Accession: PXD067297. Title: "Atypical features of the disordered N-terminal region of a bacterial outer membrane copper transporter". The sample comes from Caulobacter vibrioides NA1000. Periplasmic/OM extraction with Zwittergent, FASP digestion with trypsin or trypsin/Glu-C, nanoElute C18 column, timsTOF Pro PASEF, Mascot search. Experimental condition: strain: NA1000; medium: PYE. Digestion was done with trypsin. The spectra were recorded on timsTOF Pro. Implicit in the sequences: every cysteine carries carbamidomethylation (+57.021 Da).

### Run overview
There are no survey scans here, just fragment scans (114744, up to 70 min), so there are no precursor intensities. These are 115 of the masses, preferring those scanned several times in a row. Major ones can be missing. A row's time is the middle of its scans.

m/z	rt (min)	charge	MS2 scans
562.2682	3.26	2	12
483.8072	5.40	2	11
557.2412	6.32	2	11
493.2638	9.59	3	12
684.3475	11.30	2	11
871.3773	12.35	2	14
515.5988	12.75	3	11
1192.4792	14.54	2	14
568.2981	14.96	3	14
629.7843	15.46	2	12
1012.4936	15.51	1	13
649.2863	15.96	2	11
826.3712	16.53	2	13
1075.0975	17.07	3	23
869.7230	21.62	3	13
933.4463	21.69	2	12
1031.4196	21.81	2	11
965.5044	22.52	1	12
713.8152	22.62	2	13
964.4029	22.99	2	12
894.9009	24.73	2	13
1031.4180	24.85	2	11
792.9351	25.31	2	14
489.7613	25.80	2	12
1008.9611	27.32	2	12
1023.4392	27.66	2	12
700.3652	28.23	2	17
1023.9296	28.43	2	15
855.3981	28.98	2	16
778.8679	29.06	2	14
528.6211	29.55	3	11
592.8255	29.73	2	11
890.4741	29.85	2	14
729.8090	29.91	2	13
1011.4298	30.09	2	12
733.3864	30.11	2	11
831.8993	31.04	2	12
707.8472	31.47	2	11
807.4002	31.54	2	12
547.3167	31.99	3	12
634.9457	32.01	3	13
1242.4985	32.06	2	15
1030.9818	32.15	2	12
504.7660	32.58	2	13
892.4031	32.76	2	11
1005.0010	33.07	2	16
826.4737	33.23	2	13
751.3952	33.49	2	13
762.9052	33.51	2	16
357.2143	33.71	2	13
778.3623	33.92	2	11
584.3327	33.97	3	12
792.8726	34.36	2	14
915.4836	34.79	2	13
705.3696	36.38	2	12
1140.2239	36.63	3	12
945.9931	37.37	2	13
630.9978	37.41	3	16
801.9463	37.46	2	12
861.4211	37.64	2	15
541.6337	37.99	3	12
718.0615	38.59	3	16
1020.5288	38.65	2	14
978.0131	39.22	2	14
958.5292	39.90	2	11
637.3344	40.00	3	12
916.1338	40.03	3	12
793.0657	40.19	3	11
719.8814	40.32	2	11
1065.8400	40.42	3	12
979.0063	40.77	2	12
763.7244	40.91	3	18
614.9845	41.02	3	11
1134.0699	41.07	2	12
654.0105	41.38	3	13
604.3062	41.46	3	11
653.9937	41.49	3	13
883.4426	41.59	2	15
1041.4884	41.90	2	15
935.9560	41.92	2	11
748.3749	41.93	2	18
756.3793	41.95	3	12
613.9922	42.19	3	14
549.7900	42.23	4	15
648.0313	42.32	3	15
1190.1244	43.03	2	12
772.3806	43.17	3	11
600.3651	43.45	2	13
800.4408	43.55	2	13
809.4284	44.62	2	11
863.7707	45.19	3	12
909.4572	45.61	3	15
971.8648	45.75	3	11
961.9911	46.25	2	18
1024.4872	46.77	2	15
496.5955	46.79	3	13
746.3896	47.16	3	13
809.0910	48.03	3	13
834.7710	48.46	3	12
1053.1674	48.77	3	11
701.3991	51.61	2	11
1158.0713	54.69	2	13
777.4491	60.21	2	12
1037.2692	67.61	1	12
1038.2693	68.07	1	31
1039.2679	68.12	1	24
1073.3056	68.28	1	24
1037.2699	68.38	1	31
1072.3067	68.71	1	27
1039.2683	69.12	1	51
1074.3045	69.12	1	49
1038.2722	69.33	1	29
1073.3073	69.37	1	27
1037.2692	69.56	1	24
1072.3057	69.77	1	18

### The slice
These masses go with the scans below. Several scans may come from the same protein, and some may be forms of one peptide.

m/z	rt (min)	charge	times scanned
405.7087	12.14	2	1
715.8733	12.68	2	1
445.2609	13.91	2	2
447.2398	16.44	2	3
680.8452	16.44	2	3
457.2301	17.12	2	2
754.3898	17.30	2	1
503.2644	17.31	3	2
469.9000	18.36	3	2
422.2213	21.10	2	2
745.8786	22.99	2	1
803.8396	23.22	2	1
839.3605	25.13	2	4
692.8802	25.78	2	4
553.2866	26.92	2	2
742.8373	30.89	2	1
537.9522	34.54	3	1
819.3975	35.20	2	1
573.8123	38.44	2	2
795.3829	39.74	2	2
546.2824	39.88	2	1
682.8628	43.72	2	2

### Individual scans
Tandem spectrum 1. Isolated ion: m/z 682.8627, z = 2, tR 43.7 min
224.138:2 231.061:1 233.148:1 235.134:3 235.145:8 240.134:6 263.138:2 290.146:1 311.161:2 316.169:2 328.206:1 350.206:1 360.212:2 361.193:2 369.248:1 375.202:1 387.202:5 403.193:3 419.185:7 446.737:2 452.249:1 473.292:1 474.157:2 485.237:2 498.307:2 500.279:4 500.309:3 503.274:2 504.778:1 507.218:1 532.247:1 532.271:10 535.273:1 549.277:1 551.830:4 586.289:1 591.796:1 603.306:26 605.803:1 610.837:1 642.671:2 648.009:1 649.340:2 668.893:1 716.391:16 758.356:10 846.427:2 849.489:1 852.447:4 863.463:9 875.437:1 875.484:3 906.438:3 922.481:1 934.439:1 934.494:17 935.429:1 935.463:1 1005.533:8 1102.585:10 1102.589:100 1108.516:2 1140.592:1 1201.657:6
Possible sequences:
1) YVPAAFIAIEDR (99%)
Protein: Multimodular transpeptidase-transglycosylase PbpX (pbpX, A0A0H3C6C5)
Fragment matches: 290.146 [y2 +DR]; 419.185 [y3 +E]; 532.271 [y4 +I]; 603.306 [y5 +A]; 716.391 [y6 +I]; 863.463 [y7 +F]; 934.494 [y8 +A]; 1005.533 [y9 +A]; 503.274 [y9^2+]; 1102.589 [y10 +P]; 1201.657 [y11 +V]; 263.138 [b2 +YV]; 649.340 [b6]; 586.289 [y5-NH3]; 846.427 [y7-NH3]; 235.145 [a2]; 240.134 [int PAA]; 387.202 [int PAAF]

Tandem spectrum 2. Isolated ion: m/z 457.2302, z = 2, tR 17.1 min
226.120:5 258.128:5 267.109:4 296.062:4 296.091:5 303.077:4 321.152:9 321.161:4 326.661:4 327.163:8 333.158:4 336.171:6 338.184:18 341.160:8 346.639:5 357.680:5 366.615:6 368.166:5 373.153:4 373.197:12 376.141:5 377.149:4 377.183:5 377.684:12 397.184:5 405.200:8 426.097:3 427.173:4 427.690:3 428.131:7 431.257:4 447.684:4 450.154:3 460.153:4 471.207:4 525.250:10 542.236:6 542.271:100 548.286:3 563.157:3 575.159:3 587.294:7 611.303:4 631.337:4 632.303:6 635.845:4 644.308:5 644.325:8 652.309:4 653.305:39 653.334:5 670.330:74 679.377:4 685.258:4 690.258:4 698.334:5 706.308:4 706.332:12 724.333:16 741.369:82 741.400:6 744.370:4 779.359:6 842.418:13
Possible sequences:
1) ATAQGFYR (99%)
Protein: Polyprenyl-phosphate beta-D-glucosyltransferase (CCNA_02983, A0A0H3CC09)
Fragment matches: 338.184 [y2 +YR]; 542.271 [y4 +GF]; 670.330 [y5 +Q]; 741.369 [y6 +A]; 842.418 [y7 +T]; 321.152 [y2-NH3]; 525.250 [y4-NH3]; 653.305 [y5-NH3]; 724.333 [y6-NH3]; 226.120 [b3-H2O]; 333.158 [int QGF]

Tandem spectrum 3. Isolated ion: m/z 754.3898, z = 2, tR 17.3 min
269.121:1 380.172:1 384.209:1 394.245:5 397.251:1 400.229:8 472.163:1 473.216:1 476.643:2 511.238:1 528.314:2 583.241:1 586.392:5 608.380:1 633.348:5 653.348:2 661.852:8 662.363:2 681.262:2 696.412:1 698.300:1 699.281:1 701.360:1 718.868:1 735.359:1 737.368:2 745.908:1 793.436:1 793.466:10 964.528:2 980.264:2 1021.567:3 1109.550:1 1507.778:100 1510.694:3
Possible sequences:
1) ANGPFGGNPPAKPQR (99%)
Protein: Multimodular transpeptidase-transglycosylase PbpX (pbpX, A0A0H3C6C5)
Fragment matches: 400.229 [y3 +PQR]; 696.412 [y6 +PAK]; 793.466 [y7 +P]; 964.528 [y9 +GN]; 1021.567 [y10 +G]; 633.348 [y12^2+ +PF]; 661.852 [y13^2+ +G]; 718.868 [y14^2+ +N]; 653.348 [y13-NH3^2+]; 1507.778 [prec]; 394.245 [int PPAK]; 473.216 [int PFGGN]

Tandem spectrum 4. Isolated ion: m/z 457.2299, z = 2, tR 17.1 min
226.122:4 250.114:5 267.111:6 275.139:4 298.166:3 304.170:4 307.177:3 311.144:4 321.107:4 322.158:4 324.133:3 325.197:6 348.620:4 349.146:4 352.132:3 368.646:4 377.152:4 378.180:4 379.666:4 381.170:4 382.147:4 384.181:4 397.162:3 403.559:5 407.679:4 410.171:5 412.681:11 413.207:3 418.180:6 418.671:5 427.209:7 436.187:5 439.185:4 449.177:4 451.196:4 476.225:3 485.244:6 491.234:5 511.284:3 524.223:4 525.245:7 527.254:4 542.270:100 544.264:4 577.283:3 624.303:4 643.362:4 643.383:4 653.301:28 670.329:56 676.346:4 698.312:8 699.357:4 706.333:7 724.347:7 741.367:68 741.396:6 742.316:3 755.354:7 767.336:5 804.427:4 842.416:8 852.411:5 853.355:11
Same precursor as scan 2 and at about the same time. Shared peaks include scan 2's y4, y5, y6 and y7.
Possible sequences:
1) ATAQGFYR (99%)
Protein: Polyprenyl-phosphate beta-D-glucosyltransferase (CCNA_02983, A0A0H3CC09)
Fragment matches: 485.244 [y3 +FYR]; 542.270 [y4 +G]; 670.329 [y5 +Q]; 741.367 [y6 +A]; 842.416 [y7 +T]; 525.245 [y4-NH3]; 653.301 [y5-NH3]; 724.347 [y6-NH3]

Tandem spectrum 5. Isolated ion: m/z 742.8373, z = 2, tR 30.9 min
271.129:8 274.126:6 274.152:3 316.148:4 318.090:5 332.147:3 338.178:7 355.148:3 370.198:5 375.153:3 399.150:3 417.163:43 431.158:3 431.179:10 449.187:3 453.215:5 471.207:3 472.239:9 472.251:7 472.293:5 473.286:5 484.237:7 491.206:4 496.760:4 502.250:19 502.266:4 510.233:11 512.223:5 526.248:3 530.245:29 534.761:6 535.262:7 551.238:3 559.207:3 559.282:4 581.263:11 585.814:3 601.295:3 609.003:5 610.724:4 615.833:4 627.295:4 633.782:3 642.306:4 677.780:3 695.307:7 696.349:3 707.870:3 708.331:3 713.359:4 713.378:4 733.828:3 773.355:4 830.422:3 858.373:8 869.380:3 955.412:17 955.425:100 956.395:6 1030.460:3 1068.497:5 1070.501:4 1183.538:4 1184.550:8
Possible sequences:
1) SDVDLPYNAGDYR (99%)
Protein: Polyprenyl-phosphate beta-D-glucosyltransferase (CCNA_02983, A0A0H3CC09)
Fragment matches: 338.178 [y2 +YR]; 453.215 [y3 +D]; 510.233 [y4 +G]; 581.263 [y5 +A]; 695.307 [y6 +N]; 858.373 [y7 +Y]; 955.425 [y8 +P]; 1068.497 [y9 +L]; 534.761 [y9^2+]; 1183.538 [y10 +D]; 417.163 [b4]; 530.245 [b5 +L]; 627.295 [b6 +P]; 526.248 [y9-NH3^2+]; 399.150 [b4-H2O]; 502.250 [a5]; 733.828 [prec-H2O^2+]; 535.262 [y9^2+ isotope]

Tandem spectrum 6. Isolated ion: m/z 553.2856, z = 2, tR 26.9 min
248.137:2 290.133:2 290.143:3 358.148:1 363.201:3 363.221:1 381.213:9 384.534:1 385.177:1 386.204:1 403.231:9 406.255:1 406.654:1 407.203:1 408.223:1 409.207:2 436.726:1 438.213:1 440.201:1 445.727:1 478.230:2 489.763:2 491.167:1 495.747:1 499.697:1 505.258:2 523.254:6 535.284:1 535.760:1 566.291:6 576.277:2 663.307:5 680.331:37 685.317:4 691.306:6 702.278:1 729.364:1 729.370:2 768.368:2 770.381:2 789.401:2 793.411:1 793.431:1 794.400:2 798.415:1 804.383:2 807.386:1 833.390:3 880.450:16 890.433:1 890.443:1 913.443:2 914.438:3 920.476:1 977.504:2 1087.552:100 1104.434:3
Possible sequences:
1) QPSINYLDR (99%)
Protein: Multimodular transpeptidase-transglycosylase PbpX (pbpX, A0A0H3C6C5)
Fragment matches: 290.143 [y2 +DR]; 403.231 [y3 +L]; 566.291 [y4 +Y]; 680.331 [y5 +N]; 793.411 [y6 +I]; 880.450 [y7 +S]; 977.504 [y8 +P]; 386.204 [y3-NH3]; 663.307 [y5-NH3]; 408.223 [b4-H2O]; 409.207 [b4-NH3]; 523.254 [b5-NH3]; 685.317 [b6-H2O]; 798.415 [b7-H2O]; 913.443 [b8-H2O]; 914.438 [b8-NH3]; 478.230 [int SINY]

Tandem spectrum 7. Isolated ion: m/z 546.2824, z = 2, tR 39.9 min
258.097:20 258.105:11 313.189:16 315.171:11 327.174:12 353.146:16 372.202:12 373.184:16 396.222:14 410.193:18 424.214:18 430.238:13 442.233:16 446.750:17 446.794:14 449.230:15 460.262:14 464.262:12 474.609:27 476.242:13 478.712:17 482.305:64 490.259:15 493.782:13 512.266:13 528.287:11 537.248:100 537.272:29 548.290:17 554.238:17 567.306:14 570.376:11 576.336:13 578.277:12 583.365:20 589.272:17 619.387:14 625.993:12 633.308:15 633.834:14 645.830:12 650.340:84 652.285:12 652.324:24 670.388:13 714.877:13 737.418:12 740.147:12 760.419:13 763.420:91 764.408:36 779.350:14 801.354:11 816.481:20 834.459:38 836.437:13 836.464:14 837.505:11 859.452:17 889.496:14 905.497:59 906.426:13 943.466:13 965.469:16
Possible sequences:
1) GEAALLAGMMK (99%)
Protein: Multimodular transpeptidase-transglycosylase PbpX (pbpX, A0A0H3C6C5)
Fragment matches: 537.248 [y5]; 650.340 [y6 +L]; 763.420 [y7 +L]; 834.459 [y8 +A]; 905.497 [y9 +A]; 258.105 [b3 +GEA]; 442.233 [b5 +AL]; 633.308 [y6-NH3]; 424.214 [b5-H2O]; 537.272 [prec-H2O^2+]

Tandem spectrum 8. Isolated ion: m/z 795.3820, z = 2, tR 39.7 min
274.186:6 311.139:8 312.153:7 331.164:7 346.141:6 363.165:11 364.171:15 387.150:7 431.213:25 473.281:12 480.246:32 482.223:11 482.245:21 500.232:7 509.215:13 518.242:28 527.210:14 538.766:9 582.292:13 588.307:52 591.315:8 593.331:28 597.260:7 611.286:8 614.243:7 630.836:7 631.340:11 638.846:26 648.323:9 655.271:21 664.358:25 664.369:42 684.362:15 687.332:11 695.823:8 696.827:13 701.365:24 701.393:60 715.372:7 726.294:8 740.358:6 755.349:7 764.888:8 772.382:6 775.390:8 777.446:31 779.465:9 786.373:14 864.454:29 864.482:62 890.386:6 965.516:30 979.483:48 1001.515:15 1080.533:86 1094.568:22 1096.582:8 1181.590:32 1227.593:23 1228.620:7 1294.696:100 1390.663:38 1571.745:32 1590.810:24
Possible sequences:
1) AQYFTDYIDAQVR (99%)
Protein: Multimodular transpeptidase-transglycosylase PbpX (pbpX, A0A0H3C6C5)
Fragment matches: 274.186 [y2 +VR]; 473.281 [y4 +AQ]; 588.307 [y5 +D]; 701.393 [y6 +I]; 864.454 [y7 +Y]; 979.483 [y8 +D]; 1080.533 [y9 +T]; 1227.593 [y10 +F]; 1390.663 [y11 +Y]; 363.165 [b3 +AQY]; 611.286 [b5 +FT]; 684.362 [y6-NH3]; 346.141 [b3-NH3]; 786.373 [prec-H2O^2+]; 527.210 [int YFTD]

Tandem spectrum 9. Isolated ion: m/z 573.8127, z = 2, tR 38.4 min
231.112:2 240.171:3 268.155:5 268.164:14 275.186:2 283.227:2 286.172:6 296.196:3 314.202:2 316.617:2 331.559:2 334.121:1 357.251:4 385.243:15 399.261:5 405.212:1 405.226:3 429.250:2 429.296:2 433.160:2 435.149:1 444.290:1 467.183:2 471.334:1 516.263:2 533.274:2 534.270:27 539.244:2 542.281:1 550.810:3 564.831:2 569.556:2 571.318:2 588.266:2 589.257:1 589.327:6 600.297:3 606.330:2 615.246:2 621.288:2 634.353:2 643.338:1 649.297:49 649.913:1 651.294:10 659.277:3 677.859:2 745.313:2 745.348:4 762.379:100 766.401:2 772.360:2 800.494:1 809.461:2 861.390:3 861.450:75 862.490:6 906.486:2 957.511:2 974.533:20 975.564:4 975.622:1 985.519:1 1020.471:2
Possible sequences:
1) ATIVLDEMVR (99%)
Protein: Multimodular transpeptidase-transglycosylase PbpX (pbpX, A0A0H3C6C5)
Fragment matches: 405.226 [y3 +MVR]; 534.270 [y4 +E]; 649.297 [y5 +D]; 762.379 [y6 +L]; 861.450 [y7 +V]; 974.533 [y8 +I]; 286.172 [b3 +ATI]; 385.243 [b4 +V]; 516.263 [y4-H2O]; 745.348 [y6-NH3]; 957.511 [y8-NH3]; 268.164 [b3-H2O]; 357.251 [a4]

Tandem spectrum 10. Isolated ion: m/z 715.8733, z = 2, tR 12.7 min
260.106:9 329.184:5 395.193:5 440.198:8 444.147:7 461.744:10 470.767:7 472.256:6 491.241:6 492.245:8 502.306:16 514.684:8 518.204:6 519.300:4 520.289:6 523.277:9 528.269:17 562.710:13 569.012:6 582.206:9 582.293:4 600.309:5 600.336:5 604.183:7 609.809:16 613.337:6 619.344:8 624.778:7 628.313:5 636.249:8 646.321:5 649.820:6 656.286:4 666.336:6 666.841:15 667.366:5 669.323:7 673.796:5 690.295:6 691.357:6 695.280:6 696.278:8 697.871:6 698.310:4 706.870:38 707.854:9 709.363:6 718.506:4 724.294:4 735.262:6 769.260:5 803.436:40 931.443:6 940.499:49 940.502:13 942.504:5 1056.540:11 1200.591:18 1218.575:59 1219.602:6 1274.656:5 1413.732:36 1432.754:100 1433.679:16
Possible sequences:
1) VLYDHSVDKQAR (99%)
Protein: Multimodular transpeptidase-transglycosylase PbpX (pbpX, A0A0H3C6C5)
Fragment matches: 502.306 [y4]; 803.436 [y7 +SVD]; 940.499 [y8 +H]; 528.269 [y9^2+ +D]; 1218.575 [y10 +Y]; 609.809 [y10^2+]; 666.336 [y11^2+ +L]; 491.241 [b4]; 628.313 [b5 +H]; 600.309 [y5-NH3]; 461.744 [y8-H2O^2+]; 1200.591 [y10-H2O]; 706.870 [prec-H2O^2+]

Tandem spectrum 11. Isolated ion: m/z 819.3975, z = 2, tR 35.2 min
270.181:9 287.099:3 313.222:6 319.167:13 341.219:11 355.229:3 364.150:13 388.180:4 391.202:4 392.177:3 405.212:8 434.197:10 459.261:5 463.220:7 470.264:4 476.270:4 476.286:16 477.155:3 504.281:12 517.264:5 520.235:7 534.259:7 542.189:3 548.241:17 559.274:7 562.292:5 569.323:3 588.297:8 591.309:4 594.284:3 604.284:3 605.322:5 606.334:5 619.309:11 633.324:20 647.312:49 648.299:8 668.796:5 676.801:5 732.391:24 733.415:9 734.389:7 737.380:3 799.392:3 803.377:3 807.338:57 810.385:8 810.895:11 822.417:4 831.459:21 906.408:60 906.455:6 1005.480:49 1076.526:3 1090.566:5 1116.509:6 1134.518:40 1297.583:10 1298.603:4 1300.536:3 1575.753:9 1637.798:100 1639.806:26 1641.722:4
Possible sequences:
1) LGVAYEVVCVNDGSR (99%)
Protein: Polyprenyl-phosphate beta-D-glucosyltransferase (CCNA_02983, A0A0H3CC09)
Fragment matches: 434.197 [y4]; 548.241 [y5 +N]; 647.312 [y6 +V]; 807.338 [y7 +C]; 906.408 [y8 +V]; 1005.480 [y9 +V]; 1134.518 [y10 +E]; 1297.583 [y11 +Y]; 270.181 [b3 +LGV]; 341.219 [b4 +A]; 504.281 [b5 +Y]; 633.324 [b6 +E]; 732.391 [b7 +V]; 831.459 [b8 +V]; 1090.566 [b10 +CV]; 1116.509 [y10-H2O]; 313.222 [a4]; 476.286 [a5]; 810.895 [prec-NH3^2+]; 1637.798 [prec]; 287.099 [int NDG]; 364.150 [int AYE]; 463.220 [int VAYE]

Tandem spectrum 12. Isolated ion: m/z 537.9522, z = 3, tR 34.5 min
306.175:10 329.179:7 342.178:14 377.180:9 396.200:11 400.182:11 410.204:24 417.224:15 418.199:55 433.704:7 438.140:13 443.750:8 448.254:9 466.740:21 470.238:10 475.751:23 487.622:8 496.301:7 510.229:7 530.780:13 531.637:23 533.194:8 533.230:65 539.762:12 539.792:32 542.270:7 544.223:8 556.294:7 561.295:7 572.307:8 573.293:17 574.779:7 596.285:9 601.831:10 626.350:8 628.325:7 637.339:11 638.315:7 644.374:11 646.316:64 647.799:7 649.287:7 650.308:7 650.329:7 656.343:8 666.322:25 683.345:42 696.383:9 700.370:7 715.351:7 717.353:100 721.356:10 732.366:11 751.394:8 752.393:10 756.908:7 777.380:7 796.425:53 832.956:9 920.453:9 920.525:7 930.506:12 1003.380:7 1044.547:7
Possible sequences:
1) QGVQQAALVAIDGEGR (90%)
Protein: Multimodular transpeptidase-transglycosylase PbpX (pbpX, A0A0H3C6C5)
Fragment matches: 418.199 [y4]; 533.230 [y5 +D]; 646.316 [y6 +I]; 717.353 [y7 +A]; 683.345 [b7]; 796.425 [b8 +L]; 666.322 [b7-NH3]

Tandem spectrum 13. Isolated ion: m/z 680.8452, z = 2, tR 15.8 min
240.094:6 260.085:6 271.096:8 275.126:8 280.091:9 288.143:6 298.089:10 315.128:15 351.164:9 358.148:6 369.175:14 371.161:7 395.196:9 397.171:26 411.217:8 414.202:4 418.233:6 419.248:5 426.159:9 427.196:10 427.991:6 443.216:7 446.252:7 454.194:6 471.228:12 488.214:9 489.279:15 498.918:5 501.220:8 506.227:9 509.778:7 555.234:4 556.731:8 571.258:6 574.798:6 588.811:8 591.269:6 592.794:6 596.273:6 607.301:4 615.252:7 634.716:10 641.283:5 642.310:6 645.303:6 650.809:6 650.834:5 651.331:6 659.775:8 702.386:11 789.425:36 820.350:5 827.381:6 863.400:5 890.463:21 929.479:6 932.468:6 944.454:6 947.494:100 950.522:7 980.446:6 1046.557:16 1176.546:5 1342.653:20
Possible sequences:
1) ANEVGTSNVAATAR (99%)
Protein: Multimodular transpeptidase-transglycosylase PbpX (pbpX, A0A0H3C6C5)
Fragment matches: 418.233 [y4]; 489.279 [y5 +A]; 702.386 [y7 +NV]; 789.425 [y8 +S]; 890.463 [y9 +T]; 947.494 [y10 +G]; 1046.557 [y11 +V]; 315.128 [b3 +ANE]; 414.202 [b4 +V]; 471.228 [b5 +G]; 929.479 [y10-H2O]; 397.171 [b4-NH3]; 454.194 [b5-NH3]; 555.234 [b6-NH3]; 641.283 [b7-H2O]

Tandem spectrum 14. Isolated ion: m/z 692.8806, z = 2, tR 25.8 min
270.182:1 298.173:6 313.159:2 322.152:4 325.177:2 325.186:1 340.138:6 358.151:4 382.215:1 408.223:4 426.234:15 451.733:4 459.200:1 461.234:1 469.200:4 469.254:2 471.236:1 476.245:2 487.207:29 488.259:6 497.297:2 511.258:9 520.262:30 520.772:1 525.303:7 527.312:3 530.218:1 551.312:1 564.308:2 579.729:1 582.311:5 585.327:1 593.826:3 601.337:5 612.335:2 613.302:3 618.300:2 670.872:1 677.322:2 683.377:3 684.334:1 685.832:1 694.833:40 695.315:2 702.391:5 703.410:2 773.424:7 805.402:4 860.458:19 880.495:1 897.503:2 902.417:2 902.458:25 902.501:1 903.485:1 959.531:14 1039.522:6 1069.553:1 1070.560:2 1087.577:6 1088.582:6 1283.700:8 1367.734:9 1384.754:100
Possible sequences:
1) TPVQVSATLANQR (99%)
Protein: Multimodular transpeptidase-transglycosylase PbpX (pbpX, A0A0H3C6C5)
Fragment matches: 488.259 [y4]; 601.337 [y5 +L]; 702.391 [y6 +T]; 773.424 [y7 +A]; 860.458 [y8 +S]; 959.531 [y9 +V]; 1087.577 [y10 +Q]; 593.826 [y11^2+ +V]; 1283.700 [y12 +P]; 298.173 [b3 +TPV]; 426.234 [b4 +Q]; 525.303 [b5 +V]; 612.335 [b6 +S]; 683.377 [b7 +A]; 897.503 [b9 +TL]; 471.236 [y4-NH3]; 1070.560 [y10-NH3]; 585.327 [y11-NH3^2+]; 408.223 [b4-H2O]; 880.495 [b9-NH3]; 270.182 [a3]; 1384.754 [prec]; 325.186 [int PVQ]; 1088.582 [y10 isotope]

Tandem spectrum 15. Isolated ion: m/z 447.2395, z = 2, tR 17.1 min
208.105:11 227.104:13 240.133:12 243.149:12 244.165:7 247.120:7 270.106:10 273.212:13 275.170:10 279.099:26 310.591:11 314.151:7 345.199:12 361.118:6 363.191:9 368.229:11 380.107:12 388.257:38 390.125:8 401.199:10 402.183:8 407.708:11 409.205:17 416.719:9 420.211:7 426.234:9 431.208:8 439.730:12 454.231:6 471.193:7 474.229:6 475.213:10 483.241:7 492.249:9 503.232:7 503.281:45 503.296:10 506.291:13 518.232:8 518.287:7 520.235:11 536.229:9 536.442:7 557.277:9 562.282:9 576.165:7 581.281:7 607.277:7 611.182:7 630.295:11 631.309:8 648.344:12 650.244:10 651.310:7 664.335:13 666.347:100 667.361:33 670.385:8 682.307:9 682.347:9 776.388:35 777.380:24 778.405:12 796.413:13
Possible sequences:
1) VAGYDIAGK (95%)
Protein: a variant or close relative of Multimodular transpeptidase-transglycosylase PbpX (pbpX, A0A0H3C6C5)
Fragment matches: 275.170 [y3 +AGK]; 388.257 [y4 +I]; 503.281 [y5 +D]; 666.347 [y6 +Y]; 648.344 [y6-H2O]; 776.388 [y8-H2O]; 777.380 [y8-NH3]

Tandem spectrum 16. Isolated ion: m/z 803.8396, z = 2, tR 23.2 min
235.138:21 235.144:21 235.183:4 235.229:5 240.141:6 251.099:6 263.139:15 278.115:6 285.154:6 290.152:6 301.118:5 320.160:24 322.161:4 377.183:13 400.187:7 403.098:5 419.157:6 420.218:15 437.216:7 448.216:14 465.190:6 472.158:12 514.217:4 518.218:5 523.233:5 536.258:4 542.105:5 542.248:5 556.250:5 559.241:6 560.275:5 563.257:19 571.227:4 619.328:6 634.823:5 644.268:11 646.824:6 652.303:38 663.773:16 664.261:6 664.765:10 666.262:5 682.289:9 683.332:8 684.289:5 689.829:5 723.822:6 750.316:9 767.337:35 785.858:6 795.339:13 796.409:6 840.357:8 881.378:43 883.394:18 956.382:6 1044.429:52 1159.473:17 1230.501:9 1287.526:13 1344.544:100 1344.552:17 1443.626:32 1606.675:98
Possible sequences:
1) YVGGADYNDSQFDR (99%)
Protein: Multimodular transpeptidase-transglycosylase PbpX (pbpX, A0A0H3C6C5)
Fragment matches: 437.216 [y3 +FDR]; 652.303 [y5 +SQ]; 767.337 [y6 +D]; 881.378 [y7 +N]; 1044.429 [y8 +Y]; 1159.473 [y9 +D]; 1230.501 [y10 +A]; 1287.526 [y11 +G]; 644.268 [y11^2+]; 1344.544 [y12 +G]; 1443.626 [y13 +V]; 263.139 [b2 +YV]; 320.160 [b3 +G]; 377.183 [b4 +G]; 448.216 [b5 +A]; 563.257 [b6 +D]; 840.357 [b8 +YN]; 750.316 [y6-NH3]; 514.217 [y8-NH3^2+]; 571.227 [y9-H2O^2+]; 663.773 [y12-H2O^2+]; 664.261 [y12-NH3^2+]; 235.144 [a2]; 795.339 [prec-NH3^2+]; 1606.675 [prec]; 278.115 [int YN]; 285.154 [int VGGA]; 664.765 [y12-NH3^2+ isotope]

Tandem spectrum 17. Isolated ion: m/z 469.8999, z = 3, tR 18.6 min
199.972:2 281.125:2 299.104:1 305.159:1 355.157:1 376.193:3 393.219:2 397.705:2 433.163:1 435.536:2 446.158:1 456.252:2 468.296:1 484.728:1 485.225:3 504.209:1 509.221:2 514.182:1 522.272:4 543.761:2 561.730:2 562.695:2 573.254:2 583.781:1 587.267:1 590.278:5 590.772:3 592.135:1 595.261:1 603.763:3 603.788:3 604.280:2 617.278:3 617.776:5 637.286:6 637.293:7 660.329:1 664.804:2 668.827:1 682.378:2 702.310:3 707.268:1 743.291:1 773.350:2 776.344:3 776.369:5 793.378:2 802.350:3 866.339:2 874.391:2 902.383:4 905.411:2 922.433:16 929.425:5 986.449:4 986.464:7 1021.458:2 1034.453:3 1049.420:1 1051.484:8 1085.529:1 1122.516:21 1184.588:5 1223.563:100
Possible sequences:
1) AITAEERDEAFR (99%)
Protein: Multimodular transpeptidase-transglycosylase PbpX (pbpX, A0A0H3C6C5)
Fragment matches: 393.219 [y3 +AFR]; 522.272 [y4 +E]; 637.293 [y5 +D]; 922.433 [y7 +ER]; 1051.484 [y8 +E]; 1122.516 [y9 +A]; 1223.563 [y10 +T]; 668.827 [y11^2+ +I]; 543.761 [b10^2+]; 305.159 [y2-NH3]; 376.193 [y3-NH3]; 776.369 [y6-NH3]; 905.411 [y7-NH3]; 1034.453 [y8-NH3]; 603.763 [y10-NH3^2+]

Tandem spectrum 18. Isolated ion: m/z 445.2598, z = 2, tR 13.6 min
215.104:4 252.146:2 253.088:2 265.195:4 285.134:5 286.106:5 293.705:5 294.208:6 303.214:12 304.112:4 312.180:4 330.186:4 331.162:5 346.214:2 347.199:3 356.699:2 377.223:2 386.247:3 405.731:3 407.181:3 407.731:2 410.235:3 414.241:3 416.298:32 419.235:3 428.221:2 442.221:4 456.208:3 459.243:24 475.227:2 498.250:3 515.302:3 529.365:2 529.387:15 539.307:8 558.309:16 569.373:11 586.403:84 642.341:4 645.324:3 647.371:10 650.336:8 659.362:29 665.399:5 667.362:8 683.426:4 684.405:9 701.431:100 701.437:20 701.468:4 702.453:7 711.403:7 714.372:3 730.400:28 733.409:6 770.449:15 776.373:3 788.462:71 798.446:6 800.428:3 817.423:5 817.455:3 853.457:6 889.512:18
Possible sequences:
1) TSDGLLKR (99%)
Protein: Polyprenyl-phosphate beta-D-glucosyltransferase (CCNA_02983, A0A0H3CC09)
Fragment matches: 303.214 [y2 +KR]; 416.298 [y3 +L]; 529.387 [y4 +L]; 265.195 [y4^2+]; 586.403 [y5 +G]; 293.705 [y5^2+]; 701.431 [y6 +D]; 788.462 [y7 +S]; 304.112 [b3 +TSD]; 569.373 [y5-NH3]; 683.426 [y6-H2O]; 684.405 [y6-NH3]; 770.449 [y7-H2O]; 286.106 [b3-H2O]; 456.208 [b5-H2O]; 889.512 [prec]
Probable second peptide in the scan: ASATVFHR/2 at m/z 444.74, with 312.180 [y2]; 331.162 [b4]; 459.243 [y3]; 659.362 [y5]; 730.400 [y6]

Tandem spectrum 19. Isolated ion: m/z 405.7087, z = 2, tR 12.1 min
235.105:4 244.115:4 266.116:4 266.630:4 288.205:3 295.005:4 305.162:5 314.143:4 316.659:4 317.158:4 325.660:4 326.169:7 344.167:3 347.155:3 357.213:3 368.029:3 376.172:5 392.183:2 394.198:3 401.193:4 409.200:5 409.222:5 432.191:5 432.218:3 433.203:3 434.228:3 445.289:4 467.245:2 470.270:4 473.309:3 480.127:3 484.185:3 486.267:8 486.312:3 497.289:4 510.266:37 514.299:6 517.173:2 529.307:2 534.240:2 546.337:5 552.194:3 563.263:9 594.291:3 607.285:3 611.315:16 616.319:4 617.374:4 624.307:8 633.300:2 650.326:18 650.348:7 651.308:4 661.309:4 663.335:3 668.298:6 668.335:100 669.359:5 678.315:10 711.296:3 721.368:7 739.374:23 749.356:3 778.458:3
Possible sequences:
1) AAGTTSFR (99%)
Protein: Polyprenyl-phosphate beta-D-glucosyltransferase (CCNA_02983, A0A0H3CC09)
Fragment matches: 409.222 [y3 +SFR]; 510.266 [y4 +T]; 611.315 [y5 +T]; 668.335 [y6 +G]; 739.374 [y7 +A]; 305.162 [y2-NH3]; 594.291 [y5-NH3]; 650.326 [y6-H2O]; 651.308 [y6-NH3]; 721.368 [y7-H2O]; 347.155 [int GTTS]

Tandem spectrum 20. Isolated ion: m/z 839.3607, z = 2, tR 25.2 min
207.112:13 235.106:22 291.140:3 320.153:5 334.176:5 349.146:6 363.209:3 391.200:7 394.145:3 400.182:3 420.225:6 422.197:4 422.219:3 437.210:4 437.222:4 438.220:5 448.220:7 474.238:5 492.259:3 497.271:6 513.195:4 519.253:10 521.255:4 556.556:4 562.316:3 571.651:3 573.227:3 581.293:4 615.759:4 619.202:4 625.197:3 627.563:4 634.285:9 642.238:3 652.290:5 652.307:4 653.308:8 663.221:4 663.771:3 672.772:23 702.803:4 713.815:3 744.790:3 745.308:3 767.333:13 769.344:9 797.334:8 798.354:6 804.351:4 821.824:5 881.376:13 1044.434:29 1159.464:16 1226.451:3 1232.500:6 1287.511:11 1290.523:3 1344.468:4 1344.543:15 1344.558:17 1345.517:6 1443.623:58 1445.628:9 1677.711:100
Against scan 16, this peptide measures about 71.04 Da heavier. The peaks in common include scan 16's y5, y6, y7, y8, y9, y11, y12 and y13. Shifted by that mass: that scan's b2 to 334.176 (b3 here), b3 to 391.200 (b4 here), b4 to 448.220 (b5 here), b5 to 519.253 (b6 here), b6 to 634.285 (b7 here).
Possible sequences:
1) AYVGGADYNDSQFDR (99%)
Protein: Multimodular transpeptidase-transglycosylase PbpX (pbpX, A0A0H3C6C5)
Fragment matches: 437.210 [y3 +FDR]; 652.307 [y5 +SQ]; 767.333 [y6 +D]; 881.376 [y7 +N]; 1044.434 [y8 +Y]; 1159.464 [y9 +D]; 615.759 [y10^2+ +A]; 1287.511 [y11 +G]; 1344.543 [y12 +G]; 672.772 [y12^2+]; 1443.623 [y13 +V]; 235.106 [b2 +AY]; 334.176 [b3 +V]; 391.200 [b4 +G]; 448.220 [b5 +G]; 519.253 [b6 +A]; 634.285 [b7 +D]; 797.334 [b8 +Y]; 663.771 [y12-H2O^2+]; 207.112 [a2]; 420.225 [a5]; 1677.711 [prec]

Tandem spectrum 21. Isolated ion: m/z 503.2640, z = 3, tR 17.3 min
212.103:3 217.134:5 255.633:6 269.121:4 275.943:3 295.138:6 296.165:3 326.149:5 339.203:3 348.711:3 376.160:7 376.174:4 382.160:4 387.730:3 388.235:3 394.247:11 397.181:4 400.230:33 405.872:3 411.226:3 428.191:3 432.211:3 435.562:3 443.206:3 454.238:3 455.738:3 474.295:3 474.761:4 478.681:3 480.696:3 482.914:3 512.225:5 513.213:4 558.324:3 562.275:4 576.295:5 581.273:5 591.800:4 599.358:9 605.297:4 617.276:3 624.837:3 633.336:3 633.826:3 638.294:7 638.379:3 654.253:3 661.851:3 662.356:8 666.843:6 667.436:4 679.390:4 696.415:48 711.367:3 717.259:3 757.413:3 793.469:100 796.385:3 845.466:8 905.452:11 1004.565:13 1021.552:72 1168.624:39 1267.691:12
The same neutral mass as scan 3, in a different charge state and at about the same time. Shared peaks include scan 3's y3, y6, y7, y10, y12^2+ and y13^2+.
Possible sequences:
1) ANGPFGGNPPAKPQR (99%)
Protein: Multimodular transpeptidase-transglycosylase PbpX (pbpX, A0A0H3C6C5)
Fragment matches: 400.230 [y3 +PQR]; 599.358 [y5 +AK]; 696.415 [y6 +P]; 348.711 [y6^2+]; 793.469 [y7 +P]; 1021.552 [y10 +GGN]; 1168.624 [y11 +F]; 633.336 [y12^2+ +P]; 661.851 [y13^2+ +G]; 679.390 [y6-NH3]; 212.103 [int NP]; 376.160 [int FGGN]; 394.247 [int PPAK]

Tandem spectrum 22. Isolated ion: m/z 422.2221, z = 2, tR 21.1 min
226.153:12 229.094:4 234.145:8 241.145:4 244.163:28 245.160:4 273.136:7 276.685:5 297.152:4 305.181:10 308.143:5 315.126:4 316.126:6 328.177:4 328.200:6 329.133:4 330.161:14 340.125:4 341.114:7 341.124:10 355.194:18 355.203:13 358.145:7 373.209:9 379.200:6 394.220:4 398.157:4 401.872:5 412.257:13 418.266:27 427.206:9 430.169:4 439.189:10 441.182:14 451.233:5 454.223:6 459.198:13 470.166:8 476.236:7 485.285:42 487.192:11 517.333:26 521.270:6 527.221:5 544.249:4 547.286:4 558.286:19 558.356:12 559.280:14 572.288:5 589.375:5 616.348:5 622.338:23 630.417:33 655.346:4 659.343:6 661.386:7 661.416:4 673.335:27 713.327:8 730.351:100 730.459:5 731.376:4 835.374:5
Possible sequences:
1) IGNWEPK (98%)
Protein: Multimodular transpeptidase-transglycosylase PbpX (pbpX, A0A0H3C6C5)
Fragment matches: 244.163 [y2 +PK]; 373.209 [y3 +E]; 559.280 [y4 +W]; 673.335 [y5 +N]; 730.351 [y6 +G]; 226.153 [y2-H2O]; 355.194 [y3-H2O]; 713.327 [y6-NH3]; 430.169 [int NWE]; 487.192 [int GNWE]; 527.221 [int NWEP]

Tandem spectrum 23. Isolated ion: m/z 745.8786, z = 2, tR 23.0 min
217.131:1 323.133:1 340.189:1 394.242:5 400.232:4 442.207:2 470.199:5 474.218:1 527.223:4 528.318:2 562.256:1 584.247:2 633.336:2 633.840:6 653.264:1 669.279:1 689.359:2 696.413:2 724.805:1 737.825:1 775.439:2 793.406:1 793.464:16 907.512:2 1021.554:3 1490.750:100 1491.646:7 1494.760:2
Against scan 3, this peptide measures about 17.02 Da lighter. Recurring here: that scan's y3, y6, y7, y10 and y12^2+.
Possible sequences:
1) AN[Ammonia-loss]GPFGGNPPAKPQR (70%)
Protein: Multimodular transpeptidase-transglycosylase PbpX (pbpX, A0A0H3C6C5), if the peptide is right
Fragment matches: 400.232 [y3 +PQR]; 528.318 [y4 +K]; 696.413 [y6 +PA]; 793.464 [y7 +P]; 907.512 [y8 +N]; 1021.554 [y10 +GG]; 633.336 [y12^2+ +PF]; 323.133 [b4]; 470.199 [b5 +F]; 527.223 [b6 +G]; 584.247 [b7 +G]; 442.207 [a5]; 1490.750 [prec]; 394.242 [int PPAK]

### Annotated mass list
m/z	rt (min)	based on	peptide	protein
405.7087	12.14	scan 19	AAGTTSFR	Polyprenyl-phosphate beta-D-glucosyltransferase (A0A0H3CC09)
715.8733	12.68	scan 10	VLYDHSVDKQAR	pbpX
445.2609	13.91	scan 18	TSDGLLKR	Polyprenyl-phosphate beta-D-glucosyltransferase (A0A0H3CC09)
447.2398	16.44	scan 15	VAGYDIAGK	a variant or close relative of pbpX
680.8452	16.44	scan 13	ANEVGTSNVAATAR	pbpX
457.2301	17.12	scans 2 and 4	ATAQGFYR	Polyprenyl-phosphate beta-D-glucosyltransferase (A0A0H3CC09)
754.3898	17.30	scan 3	ANGPFGGNPPAKPQR	pbpX
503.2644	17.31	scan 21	ANGPFGGNPPAKPQR	pbpX
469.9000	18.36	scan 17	AITAEERDEAFR	pbpX
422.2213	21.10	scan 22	IGNWEPK	pbpX
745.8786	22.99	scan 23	AN[Ammonia-loss]GPFGGNPPAKPQR (uncertain)	pbpX, if the peptide is right
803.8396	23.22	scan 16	YVGGADYNDSQFDR	pbpX
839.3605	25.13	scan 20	AYVGGADYNDSQFDR	pbpX
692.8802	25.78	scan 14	TPVQVSATLANQR	pbpX
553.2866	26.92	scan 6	QPSINYLDR	pbpX
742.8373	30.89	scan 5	SDVDLPYNAGDYR	Polyprenyl-phosphate beta-D-glucosyltransferase (A0A0H3CC09)
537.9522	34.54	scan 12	QGVQQAALVAIDGEGR	pbpX
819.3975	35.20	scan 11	LGVAYEVVCVNDGSR	Polyprenyl-phosphate beta-D-glucosyltransferase (A0A0H3CC09)
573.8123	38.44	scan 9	ATIVLDEMVR	pbpX
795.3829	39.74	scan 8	AQYFTDYIDAQVR	pbpX
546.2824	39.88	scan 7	GEAALLAGMMK	pbpX
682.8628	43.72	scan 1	YVPAAFIAIEDR	pbpX

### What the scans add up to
- Scans 1, 3, 6, 7, 8, 9, 10, 12, 13, 14, 15, 16, 17, 20, 21 and 22: 15 peptides of Multimodular transpeptidase-transglycosylase PbpX (pbpX, A0A0H3C6C5) or of its close relatives. Scan 23 may belong here too.
- Scans 2, 4, 5, 11, 18 and 19: 5 peptides of Polyprenyl-phosphate beta-D-glucosyltransferase (CCNA_02983, A0A0H3CC09). These scans cover residues 51-65, 145-160, 166-178 and 220-227 of its 330 residues.